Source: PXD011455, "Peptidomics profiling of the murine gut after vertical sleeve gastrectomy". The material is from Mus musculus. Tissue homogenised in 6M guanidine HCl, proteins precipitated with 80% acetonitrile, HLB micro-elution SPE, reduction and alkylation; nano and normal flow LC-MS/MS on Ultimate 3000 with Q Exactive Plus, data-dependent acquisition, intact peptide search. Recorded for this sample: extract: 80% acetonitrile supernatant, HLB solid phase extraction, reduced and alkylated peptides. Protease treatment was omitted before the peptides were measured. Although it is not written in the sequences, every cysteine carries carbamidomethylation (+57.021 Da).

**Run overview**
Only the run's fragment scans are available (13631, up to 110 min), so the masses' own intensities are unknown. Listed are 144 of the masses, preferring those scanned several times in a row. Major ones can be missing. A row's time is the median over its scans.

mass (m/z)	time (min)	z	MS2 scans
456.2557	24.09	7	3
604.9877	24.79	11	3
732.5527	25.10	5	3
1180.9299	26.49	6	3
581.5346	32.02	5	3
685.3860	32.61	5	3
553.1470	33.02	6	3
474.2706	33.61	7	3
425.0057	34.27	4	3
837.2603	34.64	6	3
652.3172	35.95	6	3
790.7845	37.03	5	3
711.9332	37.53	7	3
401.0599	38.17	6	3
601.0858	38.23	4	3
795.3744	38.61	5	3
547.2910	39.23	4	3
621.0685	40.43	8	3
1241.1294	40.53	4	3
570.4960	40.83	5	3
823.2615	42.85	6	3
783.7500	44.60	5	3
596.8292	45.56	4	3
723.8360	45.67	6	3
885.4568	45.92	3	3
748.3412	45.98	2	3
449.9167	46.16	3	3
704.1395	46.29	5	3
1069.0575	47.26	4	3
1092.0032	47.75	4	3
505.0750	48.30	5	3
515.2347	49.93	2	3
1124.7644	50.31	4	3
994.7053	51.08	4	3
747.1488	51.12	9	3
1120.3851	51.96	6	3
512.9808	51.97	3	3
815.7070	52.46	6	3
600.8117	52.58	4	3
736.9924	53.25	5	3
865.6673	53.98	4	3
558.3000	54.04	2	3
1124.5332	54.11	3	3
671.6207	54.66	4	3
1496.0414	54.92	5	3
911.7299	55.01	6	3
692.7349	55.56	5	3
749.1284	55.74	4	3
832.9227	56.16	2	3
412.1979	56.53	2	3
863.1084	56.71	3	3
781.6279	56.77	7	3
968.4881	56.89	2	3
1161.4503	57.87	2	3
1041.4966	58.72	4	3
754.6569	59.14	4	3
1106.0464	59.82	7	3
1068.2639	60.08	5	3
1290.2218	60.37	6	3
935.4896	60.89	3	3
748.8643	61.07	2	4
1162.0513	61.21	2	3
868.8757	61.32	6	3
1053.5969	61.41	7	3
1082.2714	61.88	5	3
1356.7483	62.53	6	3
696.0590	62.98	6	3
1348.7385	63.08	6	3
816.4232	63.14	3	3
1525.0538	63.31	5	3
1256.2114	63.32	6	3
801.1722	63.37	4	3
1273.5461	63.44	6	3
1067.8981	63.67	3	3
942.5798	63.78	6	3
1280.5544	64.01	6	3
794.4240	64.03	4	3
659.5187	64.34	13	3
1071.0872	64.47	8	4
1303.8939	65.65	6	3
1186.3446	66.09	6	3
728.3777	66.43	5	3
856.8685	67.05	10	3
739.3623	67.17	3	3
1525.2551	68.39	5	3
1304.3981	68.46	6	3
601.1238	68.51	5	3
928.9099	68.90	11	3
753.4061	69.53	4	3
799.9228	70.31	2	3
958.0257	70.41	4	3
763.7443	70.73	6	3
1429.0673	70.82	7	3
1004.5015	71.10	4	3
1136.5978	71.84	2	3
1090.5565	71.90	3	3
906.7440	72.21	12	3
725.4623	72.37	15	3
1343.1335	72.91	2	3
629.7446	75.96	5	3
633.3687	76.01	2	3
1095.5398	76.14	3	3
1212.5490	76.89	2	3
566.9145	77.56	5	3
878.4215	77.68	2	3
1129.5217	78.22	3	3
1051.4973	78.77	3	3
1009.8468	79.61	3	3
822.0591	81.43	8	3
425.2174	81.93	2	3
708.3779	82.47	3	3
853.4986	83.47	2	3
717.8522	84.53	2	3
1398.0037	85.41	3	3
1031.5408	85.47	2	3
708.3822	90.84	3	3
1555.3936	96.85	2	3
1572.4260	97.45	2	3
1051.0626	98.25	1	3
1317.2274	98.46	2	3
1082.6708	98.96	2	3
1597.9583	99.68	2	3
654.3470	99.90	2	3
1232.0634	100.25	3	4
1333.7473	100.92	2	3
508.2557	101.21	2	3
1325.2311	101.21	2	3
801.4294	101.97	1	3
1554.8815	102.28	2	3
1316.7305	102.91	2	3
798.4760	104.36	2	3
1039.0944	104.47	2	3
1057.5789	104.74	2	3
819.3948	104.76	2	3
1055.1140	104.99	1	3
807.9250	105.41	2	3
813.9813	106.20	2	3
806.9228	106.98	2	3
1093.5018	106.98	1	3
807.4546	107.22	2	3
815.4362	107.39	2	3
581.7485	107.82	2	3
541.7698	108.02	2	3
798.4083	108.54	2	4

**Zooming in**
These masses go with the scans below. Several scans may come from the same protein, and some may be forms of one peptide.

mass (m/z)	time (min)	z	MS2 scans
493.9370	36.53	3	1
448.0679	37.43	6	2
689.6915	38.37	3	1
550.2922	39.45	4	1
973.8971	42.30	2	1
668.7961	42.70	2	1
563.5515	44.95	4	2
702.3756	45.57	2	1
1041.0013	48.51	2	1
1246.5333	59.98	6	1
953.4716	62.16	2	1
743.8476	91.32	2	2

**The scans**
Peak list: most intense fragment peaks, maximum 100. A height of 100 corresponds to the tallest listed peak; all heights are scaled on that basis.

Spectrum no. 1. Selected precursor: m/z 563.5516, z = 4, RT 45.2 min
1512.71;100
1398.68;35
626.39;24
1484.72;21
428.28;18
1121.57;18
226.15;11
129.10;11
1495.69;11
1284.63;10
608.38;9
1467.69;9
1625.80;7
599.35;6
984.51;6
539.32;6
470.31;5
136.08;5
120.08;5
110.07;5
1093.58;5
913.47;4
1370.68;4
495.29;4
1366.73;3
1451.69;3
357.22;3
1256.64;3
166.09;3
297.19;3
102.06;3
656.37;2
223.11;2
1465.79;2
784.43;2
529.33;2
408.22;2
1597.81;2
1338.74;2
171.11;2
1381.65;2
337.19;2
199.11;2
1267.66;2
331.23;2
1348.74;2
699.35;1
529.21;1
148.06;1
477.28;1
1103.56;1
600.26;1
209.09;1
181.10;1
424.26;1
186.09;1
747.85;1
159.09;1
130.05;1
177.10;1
Match: RSLLEGQEAHYNNLPTPKAI [99%]
From: Keratin, type I cytoskeletal 19 (Krt19, P19001) (or a close relative)
Fragment annotation: 102.06 -> E immonium, 110.07 -> H immonium, 136.08 -> Y immonium, 171.11 -> int. PT-CO, 181.10 -> int. PT-H2O, 186.09 -> int. GQ, 199.11 -> int. PT, 226.15 -> int. PK, 297.19 -> int. PKA, 331.23 -> y3, 357.22 -> b3, 424.26 -> int. PTPK, 428.28 -> y4, 470.31 -> b4, 495.29 -> int. PTPKA, 529.21 -> int. HYNN, 529.33 -> y5, 599.35 -> b5, 608.38 -> y6-H2O, 626.39 -> y6, 656.37 -> b6, 747.85 -> b13-H2O 2+, 784.43 -> b7, 913.47 -> b8, 984.51 -> b9, 1093.58 -> a10, 1103.56 -> b10-H2O, 1121.57 -> b10, 1256.64 -> a11, 1284.63 -> b11, 1370.68 -> a12, 1381.65 -> b12-NH3, 1398.68 -> b12, 1484.72 -> a13, 1495.69 -> b13-NH3, 1512.71 -> b13, 1597.81 -> a14, 1625.80 -> b14

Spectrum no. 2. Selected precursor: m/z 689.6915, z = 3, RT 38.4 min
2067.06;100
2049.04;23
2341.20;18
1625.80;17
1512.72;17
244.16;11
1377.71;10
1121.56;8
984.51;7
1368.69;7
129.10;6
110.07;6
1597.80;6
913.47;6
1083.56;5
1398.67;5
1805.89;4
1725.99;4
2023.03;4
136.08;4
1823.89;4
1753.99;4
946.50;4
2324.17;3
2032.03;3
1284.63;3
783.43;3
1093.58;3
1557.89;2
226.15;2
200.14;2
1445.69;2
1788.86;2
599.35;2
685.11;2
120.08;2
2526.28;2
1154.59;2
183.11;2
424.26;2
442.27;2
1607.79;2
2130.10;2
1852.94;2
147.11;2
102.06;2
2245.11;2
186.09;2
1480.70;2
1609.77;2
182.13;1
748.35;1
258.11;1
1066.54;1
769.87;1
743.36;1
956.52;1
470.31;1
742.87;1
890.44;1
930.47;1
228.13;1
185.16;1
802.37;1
Against scan 1, this peptide measures about 184.12 Da lighter. The peaks in common include that scan's b5, b8, b9, b10, b11, b12, b13 and b14. Shifted by that mass: that scan's y3 to 147.11 (y1 here), y4 to 244.16 (y2 here), y6 to 442.27 (y4 here).
Match: RSLLEGQEAHYNNLPTPK [99%]
From: Keratin, type I cytoskeletal 19 (Krt19, P19001) (or a close relative)
Fragment annotation: 102.06 -> E immonium, 110.07 -> H immonium, 129.10 -> y1-H2O, 136.08 -> Y immonium, 147.11 -> y1, 226.15 -> y2-H2O, 244.16 -> y2, 424.26 -> y4-H2O, 442.27 -> y4, 470.31 -> b4, 599.35 -> b5, 748.35 -> b13-NH3 2+, 783.43 -> y7, 913.47 -> b8, 946.50 -> y8, 984.51 -> b9, 1066.54 -> y9-NH3, 1083.56 -> y9, 1093.58 -> a10, 1121.56 -> b10, 1154.59 -> y10, 1284.63 -> b11, 1398.67 -> b12, 1512.72 -> b13, 1597.80 -> a14, 1607.79 -> b14-H2O, 1625.80 -> b14, 1805.89 -> b16-H2O, 1823.89 -> b16, 2067.06 -> parent

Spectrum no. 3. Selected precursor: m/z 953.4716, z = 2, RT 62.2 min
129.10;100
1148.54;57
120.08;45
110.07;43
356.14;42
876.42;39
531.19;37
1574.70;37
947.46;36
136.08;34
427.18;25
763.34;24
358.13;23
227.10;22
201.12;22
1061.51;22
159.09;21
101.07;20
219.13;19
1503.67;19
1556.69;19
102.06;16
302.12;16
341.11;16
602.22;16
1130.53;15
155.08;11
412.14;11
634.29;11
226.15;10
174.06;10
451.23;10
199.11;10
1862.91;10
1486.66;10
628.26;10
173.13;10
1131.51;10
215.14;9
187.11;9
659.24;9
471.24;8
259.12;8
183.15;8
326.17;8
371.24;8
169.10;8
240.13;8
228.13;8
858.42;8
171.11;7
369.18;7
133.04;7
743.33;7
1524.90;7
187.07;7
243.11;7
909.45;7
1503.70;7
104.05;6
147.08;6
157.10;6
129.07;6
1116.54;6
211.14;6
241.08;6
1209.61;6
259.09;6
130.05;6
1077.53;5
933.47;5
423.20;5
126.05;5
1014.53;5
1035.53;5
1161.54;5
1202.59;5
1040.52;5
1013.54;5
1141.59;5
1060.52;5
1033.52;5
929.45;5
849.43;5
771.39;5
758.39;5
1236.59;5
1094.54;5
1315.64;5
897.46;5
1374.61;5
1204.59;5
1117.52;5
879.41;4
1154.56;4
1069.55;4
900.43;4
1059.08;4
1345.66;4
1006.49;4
Match: SVFHYEIANSPEEAISL [90%]
From: 14-3-3 protein sigma (Sfn, O70456)
Fragment annotation: 102.06 -> E immonium, 110.07 -> H immonium, 120.08 -> F immonium, 136.08 -> Y immonium, 169.10 -> b2-H2O, 187.11 -> b2, 199.11 -> int. PE-CO, 201.12 -> y2-H2O, 219.13 -> y2, 227.10 -> int. PE, 241.08 -> int. EE-H2O, 259.09 -> int. EE, 356.14 -> int. PEE, 427.18 -> int. PEEA, 471.24 -> b4, 634.29 -> b5, 743.33 -> b13-H2O 2+, 758.39 -> y7, 763.34 -> b6, 858.42 -> b7-H2O, 876.42 -> b7, 879.41 -> b16-NH3 2+, 929.45 -> b8-H2O, 947.46 -> b8, 1061.51 -> b9, 1130.53 -> b10-H2O, 1131.51 -> b10-NH3, 1148.54 -> b10, 1374.61 -> b12, 1486.66 -> b13-NH3, 1503.67 -> b13, 1556.69 -> b14-H2O, 1574.70 -> b14

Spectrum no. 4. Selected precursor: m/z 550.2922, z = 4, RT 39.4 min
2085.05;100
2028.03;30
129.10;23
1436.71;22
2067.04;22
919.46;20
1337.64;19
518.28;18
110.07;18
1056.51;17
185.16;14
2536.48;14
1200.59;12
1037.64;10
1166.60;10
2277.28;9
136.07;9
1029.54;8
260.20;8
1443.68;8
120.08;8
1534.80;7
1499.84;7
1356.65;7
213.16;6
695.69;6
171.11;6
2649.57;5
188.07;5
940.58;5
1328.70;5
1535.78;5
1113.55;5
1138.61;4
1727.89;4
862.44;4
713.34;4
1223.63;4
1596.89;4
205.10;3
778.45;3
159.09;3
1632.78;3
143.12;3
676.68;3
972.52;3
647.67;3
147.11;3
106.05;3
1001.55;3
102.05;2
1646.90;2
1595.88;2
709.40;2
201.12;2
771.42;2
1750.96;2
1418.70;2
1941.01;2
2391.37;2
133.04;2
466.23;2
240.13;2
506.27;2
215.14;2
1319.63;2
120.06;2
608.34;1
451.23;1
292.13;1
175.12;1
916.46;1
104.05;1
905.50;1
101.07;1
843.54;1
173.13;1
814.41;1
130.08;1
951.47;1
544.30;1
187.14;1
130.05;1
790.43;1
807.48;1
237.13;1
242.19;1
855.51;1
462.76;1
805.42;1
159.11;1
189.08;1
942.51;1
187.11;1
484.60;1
Match: IGSGGVFRAPSIHGGSGGRGVSVS [90%]
From: Keratin, type I cytoskeletal 19 (Krt19, P19001) (or a close relative)
Fragment annotation: 106.05 -> y1, 110.07 -> H immonium, 120.08 -> F immonium, 143.12 -> a2, 171.11 -> b2, 173.13 -> int. SI-CO, 187.11 -> y2-H2O, 201.12 -> int. SI, 240.13 -> b3-H2O, 451.23 -> y11-H2O 2+, 506.27 -> b11-H2O 2+, 647.67 -> y21 3+, 676.68 -> y22 3+, 695.69 -> y23 3+, 805.42 -> y9, 862.44 -> y10, 919.46 -> y11, 942.51 -> b10, 1001.55 -> a11, 1029.54 -> b11, 1056.51 -> y12, 1727.89 -> y18, 1941.01 -> y21, 2028.03 -> y22, 2067.04 -> y23-H2O, 2085.05 -> y23

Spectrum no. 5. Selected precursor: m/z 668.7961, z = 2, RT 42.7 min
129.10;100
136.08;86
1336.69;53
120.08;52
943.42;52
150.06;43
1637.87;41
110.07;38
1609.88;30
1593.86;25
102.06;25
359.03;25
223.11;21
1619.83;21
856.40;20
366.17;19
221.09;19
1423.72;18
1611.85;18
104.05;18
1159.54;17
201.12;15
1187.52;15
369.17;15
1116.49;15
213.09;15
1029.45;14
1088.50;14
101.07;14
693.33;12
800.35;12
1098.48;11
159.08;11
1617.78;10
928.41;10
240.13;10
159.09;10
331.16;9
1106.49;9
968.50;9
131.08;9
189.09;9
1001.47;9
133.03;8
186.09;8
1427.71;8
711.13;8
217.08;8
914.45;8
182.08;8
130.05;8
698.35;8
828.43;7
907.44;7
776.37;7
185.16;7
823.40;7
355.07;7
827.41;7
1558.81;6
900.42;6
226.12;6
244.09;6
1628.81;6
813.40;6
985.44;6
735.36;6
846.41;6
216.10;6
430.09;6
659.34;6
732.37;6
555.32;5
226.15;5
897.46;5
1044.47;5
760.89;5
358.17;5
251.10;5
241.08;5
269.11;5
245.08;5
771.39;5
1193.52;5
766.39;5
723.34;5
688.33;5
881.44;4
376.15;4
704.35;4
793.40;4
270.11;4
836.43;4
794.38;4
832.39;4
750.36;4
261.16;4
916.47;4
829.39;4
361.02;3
Match: (ac)-TSYSYRQTSAM [99%]
From: Keratin, type I cytoskeletal 19 (Krt19, P19001) (or a close relative)
Fragment annotation: 104.05 -> M immonium, 136.08 -> Y immonium, 150.06 -> y1, 213.09 -> b2-H2O, 221.09 -> y2, 366.17 -> a3, 376.15 -> b3-H2O, 693.33 -> y6, 800.35 -> b6, 856.40 -> y7, 900.42 -> a7, 928.41 -> b7, 943.42 -> y8, 1001.47 -> a8, 1029.45 -> b8, 1098.48 -> b9-H2O, 1106.49 -> y9, 1116.49 -> b9, 1159.54 -> a10, 1187.52 -> b10, 1193.52 -> y10

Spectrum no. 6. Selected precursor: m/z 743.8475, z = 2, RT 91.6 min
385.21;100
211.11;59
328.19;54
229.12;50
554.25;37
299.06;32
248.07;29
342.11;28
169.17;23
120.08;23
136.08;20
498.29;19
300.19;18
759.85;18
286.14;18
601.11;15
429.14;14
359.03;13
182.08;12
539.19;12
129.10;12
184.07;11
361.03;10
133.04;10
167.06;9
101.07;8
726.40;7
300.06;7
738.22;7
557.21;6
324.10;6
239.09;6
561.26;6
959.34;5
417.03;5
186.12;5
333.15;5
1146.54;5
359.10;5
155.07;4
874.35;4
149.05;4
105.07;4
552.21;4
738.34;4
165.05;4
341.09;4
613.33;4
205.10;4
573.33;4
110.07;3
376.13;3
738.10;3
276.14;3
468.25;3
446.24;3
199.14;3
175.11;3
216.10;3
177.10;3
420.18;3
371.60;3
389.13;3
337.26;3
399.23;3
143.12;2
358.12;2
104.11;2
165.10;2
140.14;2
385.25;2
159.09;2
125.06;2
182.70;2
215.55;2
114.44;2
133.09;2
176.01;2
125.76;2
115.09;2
Match: (ac)-SVVGIDLGFQSCY [99%]
From: Heat shock 70 kDa protein 4 (Hspa4, Q61316)
Fragment annotation: 101.07 -> Q immonium, 120.08 -> F immonium, 133.04 -> C(cam) immonium, 136.08 -> Y immonium, 177.10 -> int. GF-CO, 182.08 -> y1, 199.14 -> int. VV, 205.10 -> int. GF, 211.11 -> b2-H2O, 216.10 -> int. QS, 229.12 -> b2, 248.07 -> int. SC, 276.14 -> int. FQ, 286.14 -> int. GID, 300.19 -> a3, 324.10 -> y2-H2O, 328.19 -> b3, 333.15 -> int. GFQ, 342.11 -> y2, 358.12 -> int. QSC-H2O, 376.13 -> int. QSC, 385.21 -> b4, 399.23 -> int. GIDL, 429.14 -> y3, 446.24 -> int. LGFQ, 498.29 -> b5, 539.19 -> y4-H2O, 557.21 -> y4, 726.40 -> b7

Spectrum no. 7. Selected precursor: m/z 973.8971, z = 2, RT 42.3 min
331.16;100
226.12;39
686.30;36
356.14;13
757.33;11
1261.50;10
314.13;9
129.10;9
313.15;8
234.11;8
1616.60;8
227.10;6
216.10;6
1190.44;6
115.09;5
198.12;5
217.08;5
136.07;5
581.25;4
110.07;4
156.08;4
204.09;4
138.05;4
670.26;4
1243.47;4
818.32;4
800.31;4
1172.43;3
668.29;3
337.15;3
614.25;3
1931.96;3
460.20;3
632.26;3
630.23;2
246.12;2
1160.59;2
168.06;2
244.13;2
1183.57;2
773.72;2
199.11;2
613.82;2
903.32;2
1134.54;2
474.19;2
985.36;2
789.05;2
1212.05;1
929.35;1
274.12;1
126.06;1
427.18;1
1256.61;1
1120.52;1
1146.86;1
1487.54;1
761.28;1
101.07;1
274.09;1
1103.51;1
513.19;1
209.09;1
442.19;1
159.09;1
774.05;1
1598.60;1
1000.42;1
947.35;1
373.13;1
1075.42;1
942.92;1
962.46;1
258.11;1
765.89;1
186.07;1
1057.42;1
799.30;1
Match: WTADSAGEEGGEAPEEPQS [99%]
From: 14-3-3 protein sigma (Sfn, O70456)
Fragment annotation: 101.07 -> Q immonium, 159.09 -> W immonium, 198.12 -> int. PQ-CO, 199.11 -> int. PE-CO, 209.09 -> int. PE-H2O, 216.10 -> y2-H2O, 217.08 -> y2-NH3, 226.12 -> int. PQ, 227.10 -> int. PE, 234.11 -> y2, 258.11 -> int. AGE, 313.15 -> y3-H2O, 314.13 -> y3-NH3, 331.16 -> y3, 356.14 -> int. PEE, 373.13 -> int. GEEG, 427.18 -> int. EAPE, 442.19 -> y4-H2O, 460.20 -> y4, 474.19 -> b4, 581.25 -> int. PEEPQ, 614.25 -> b6-H2O, 632.26 -> b6, 668.29 -> y6-H2O, 686.30 -> y6, 757.33 -> y7, 800.31 -> b8-H2O, 818.32 -> b8, 929.35 -> b9-H2O, 1000.42 -> y10, 1172.43 -> b12-H2O, 1190.44 -> b12, 1243.47 -> b13-H2O, 1261.50 -> b13, 1598.60 -> b16-H2O

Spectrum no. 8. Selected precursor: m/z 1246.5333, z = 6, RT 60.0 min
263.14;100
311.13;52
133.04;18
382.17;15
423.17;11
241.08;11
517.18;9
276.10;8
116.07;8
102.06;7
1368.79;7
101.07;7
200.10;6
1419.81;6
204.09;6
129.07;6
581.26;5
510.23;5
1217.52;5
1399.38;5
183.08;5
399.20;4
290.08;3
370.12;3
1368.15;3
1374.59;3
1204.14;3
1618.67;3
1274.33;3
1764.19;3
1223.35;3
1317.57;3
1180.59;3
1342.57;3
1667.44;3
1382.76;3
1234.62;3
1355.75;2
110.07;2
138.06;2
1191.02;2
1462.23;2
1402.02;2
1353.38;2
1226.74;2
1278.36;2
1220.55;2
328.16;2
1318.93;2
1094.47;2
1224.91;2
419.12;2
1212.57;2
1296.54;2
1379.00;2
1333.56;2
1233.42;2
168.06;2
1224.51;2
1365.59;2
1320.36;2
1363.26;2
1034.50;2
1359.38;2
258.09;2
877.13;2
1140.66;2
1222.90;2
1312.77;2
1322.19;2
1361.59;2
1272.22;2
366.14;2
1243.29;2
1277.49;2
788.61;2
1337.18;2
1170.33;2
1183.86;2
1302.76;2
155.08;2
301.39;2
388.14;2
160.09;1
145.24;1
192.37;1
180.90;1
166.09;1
Match: no reliable match

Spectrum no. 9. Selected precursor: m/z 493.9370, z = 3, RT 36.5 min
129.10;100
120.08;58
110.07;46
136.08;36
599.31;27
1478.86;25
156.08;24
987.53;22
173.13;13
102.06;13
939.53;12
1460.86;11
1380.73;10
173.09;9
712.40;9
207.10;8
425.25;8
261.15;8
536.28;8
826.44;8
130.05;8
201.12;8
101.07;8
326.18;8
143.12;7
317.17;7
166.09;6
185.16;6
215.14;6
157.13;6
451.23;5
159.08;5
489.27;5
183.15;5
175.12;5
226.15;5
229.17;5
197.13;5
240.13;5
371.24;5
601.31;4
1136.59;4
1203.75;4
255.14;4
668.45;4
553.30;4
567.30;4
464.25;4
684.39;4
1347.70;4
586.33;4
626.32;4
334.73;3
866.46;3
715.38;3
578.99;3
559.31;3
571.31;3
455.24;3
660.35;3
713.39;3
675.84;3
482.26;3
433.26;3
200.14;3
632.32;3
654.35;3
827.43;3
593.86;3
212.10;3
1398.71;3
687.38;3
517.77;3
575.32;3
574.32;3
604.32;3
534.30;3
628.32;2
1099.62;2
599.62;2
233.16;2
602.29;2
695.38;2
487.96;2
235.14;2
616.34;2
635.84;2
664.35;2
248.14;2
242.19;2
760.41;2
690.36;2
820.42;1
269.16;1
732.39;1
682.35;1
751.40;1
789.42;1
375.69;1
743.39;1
Match: ARIEELNTQVAVH [99%]
From: Keratin, type I cytoskeletal 19 (Krt19, P19001) (or a close relative)
Fragment annotation: 102.06 -> E immonium, 110.07 -> H immonium, 156.08 -> y1, 255.14 -> y2, 326.18 -> y3, 375.69 -> y7-H2O 2+, 425.25 -> y4, 455.24 -> b8-H2O 2+, 464.25 -> b8 2+, 536.28 -> y5-NH3, 553.30 -> y5, 599.31 -> b5, 604.32 -> b11-H2O 2+, 654.35 -> y6, 695.38 -> b6-NH3, 712.40 -> b6, 826.44 -> b7, 1136.59 -> b10-H2O

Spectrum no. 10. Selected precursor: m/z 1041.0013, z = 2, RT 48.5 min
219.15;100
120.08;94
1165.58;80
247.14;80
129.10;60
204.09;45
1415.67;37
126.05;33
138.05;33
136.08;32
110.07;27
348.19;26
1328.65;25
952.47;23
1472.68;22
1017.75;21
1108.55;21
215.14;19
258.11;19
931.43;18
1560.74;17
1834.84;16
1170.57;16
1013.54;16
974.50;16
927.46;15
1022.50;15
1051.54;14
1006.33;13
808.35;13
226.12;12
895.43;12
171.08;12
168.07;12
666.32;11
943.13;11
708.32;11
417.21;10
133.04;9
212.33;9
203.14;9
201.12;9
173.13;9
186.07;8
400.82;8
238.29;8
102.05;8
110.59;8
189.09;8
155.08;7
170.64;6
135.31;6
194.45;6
Match: FVTSSSGSYGGVRGGSFSGTLA [90%]
From: Keratin, type I cytoskeletal 19 (Krt19, P19001) (or a close relative)
Fragment annotation: 120.08 -> F immonium, 136.08 -> Y immonium, 171.08 -> int. TS-H2O, 173.13 -> int. VT-CO, 189.09 -> int. TS, 201.12 -> int. VT, 203.14 -> y2, 215.14 -> int. TL, 219.15 -> a2, 247.14 -> b2, 348.19 -> b3, 417.21 -> b4-H2O, 666.32 -> b7, 931.43 -> b20-NH3 2+, 952.47 -> y10, 1051.54 -> y11, 1108.55 -> y12, 1165.58 -> y13, 1328.65 -> y14, 1415.67 -> y15, 1472.68 -> y16, 1834.84 -> y20

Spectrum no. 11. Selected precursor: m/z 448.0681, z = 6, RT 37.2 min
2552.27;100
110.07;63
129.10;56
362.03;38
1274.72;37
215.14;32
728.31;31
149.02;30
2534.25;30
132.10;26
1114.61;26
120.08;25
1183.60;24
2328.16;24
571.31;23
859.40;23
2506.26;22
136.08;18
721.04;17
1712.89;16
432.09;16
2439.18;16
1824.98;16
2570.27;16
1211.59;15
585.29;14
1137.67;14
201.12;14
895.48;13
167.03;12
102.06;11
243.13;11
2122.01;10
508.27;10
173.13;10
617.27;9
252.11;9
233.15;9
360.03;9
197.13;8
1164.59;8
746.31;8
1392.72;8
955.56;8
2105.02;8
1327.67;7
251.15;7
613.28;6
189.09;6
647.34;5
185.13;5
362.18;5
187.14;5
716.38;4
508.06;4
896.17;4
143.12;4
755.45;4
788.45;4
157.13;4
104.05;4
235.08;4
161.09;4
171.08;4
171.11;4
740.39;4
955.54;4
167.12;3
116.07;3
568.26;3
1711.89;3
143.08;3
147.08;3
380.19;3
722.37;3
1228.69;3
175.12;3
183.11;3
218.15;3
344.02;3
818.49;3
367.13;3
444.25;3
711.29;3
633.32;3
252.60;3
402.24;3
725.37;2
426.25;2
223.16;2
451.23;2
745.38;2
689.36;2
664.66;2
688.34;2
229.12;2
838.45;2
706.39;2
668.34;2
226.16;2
Match: IELHNHDLGENHHLRVSFSKSTI [99%]
From: Polypyrimidine tract-binding protein 1 (Ptbp1, P17225) (or a close relative)
Fragment annotation: 102.06 -> E immonium, 110.07 -> H immonium, 120.08 -> F immonium, 132.10 -> y1, 143.12 -> int. LG-CO, 161.09 -> int. ST-CO, 171.08 -> int. ST-H2O, 171.11 -> int. LG, 189.09 -> int. ST, 201.12 -> int. DL-CO, 215.14 -> a2, 223.16 -> int. LH-CO, 229.12 -> int. DL, 233.15 -> y2, 243.13 -> b2, 251.15 -> int. LH, 252.11 -> int. HN, 362.18 -> int. ELH-H2O, 367.13 -> int. NHD, 380.19 -> int. ELH, 571.31 -> y15 3+, 647.34 -> y17 3+, 706.39 -> y12 2+, 859.40 -> b7, 1137.67 -> y10, 1164.59 -> y20 2+, 1274.72 -> y11, 1711.89 -> y15, 1824.98 -> y16, 2328.16 -> y20, 2534.25 -> b22-H2O, 2552.27 -> b22, 2570.27 -> y22

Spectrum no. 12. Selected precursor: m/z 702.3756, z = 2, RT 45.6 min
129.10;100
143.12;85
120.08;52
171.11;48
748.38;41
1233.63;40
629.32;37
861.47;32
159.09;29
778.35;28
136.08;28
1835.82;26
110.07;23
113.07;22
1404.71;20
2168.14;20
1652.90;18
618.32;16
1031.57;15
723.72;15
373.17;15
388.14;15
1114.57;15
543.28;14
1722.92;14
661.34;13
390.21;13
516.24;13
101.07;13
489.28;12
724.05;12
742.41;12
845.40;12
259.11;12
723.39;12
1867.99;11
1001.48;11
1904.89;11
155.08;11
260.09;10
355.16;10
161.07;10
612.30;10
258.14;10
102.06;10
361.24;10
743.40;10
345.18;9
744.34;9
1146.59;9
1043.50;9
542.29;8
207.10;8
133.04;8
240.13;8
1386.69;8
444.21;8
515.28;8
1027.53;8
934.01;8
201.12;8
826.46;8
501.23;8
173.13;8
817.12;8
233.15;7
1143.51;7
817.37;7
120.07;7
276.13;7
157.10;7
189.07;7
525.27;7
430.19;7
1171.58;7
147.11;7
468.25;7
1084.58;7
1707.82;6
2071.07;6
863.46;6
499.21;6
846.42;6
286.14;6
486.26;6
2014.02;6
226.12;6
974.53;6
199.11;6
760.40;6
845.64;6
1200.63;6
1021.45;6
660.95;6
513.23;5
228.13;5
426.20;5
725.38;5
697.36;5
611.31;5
Match: AVSDGLLSGNEKIT [99%]
From: Keratin, type I cytoskeletal 19 (Krt19, P19001) (or a close relative)
Fragment annotation: 102.06 -> y1-H2O, 120.07 -> y1, 143.12 -> a2, 171.11 -> b2, 233.15 -> y2, 240.13 -> b3-H2O, 258.14 -> b3, 260.09 -> int. SDG, 286.14 -> int. DGL, 345.18 -> a4, 355.16 -> b4-H2O, 361.24 -> y3, 373.17 -> b4, 388.14 -> int. SGNE, 430.19 -> b5, 515.28 -> a6, 525.27 -> b6-H2O, 543.28 -> b6, 661.34 -> y6, 725.38 -> b8-H2O, 743.40 -> b8, 748.38 -> y7, 861.47 -> y8, 1031.57 -> y10, 1043.50 -> b11, 1146.59 -> y11, 1171.58 -> b12, 1233.63 -> y12

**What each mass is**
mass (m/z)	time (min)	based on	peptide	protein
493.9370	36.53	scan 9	ARIEELNTQVAVH	Krt19 (or a close relative)
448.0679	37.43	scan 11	IELHNHDLGENHHLRVSFSKSTI	Ptbp1 (or a close relative)
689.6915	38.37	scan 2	RSLLEGQEAHYNNLPTPK	Krt19 (or a close relative)
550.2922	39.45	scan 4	IGSGGVFRAPSIHGGSGGRGVSVS	Krt19 (or a close relative)
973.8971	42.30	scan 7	WTADSAGEEGGEAPEEPQS	Sfn
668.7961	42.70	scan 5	(ac)-TSYSYRQTSAM	Krt19 (or a close relative)
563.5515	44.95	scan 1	RSLLEGQEAHYNNLPTPKAI	Krt19 (or a close relative)
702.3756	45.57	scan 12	AVSDGLLSGNEKIT	Krt19 (or a close relative)
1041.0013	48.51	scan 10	FVTSSSGSYGGVRGGSFSGTLA	Krt19 (or a close relative)
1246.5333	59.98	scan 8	unknown	-
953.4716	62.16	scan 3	SVFHYEIANSPEEAISL	Sfn
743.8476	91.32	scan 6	(ac)-SVVGIDLGFQSCY	Hspa4

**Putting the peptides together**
- Scans 1, 2, 4, 5, 9, 10 and 12: 7 peptides of Keratin, type I cytoskeletal 19 (Krt19, P19001). These scans cover residues 2-12, 25-48, 52-86, 276-288 and 384-403 of its 403 residues.
- Scans 3 and 7: 2 peptides of 14-3-3 protein sigma (Sfn, O70456). These scans cover residues 177-193 and 230-248 of its 248 residues.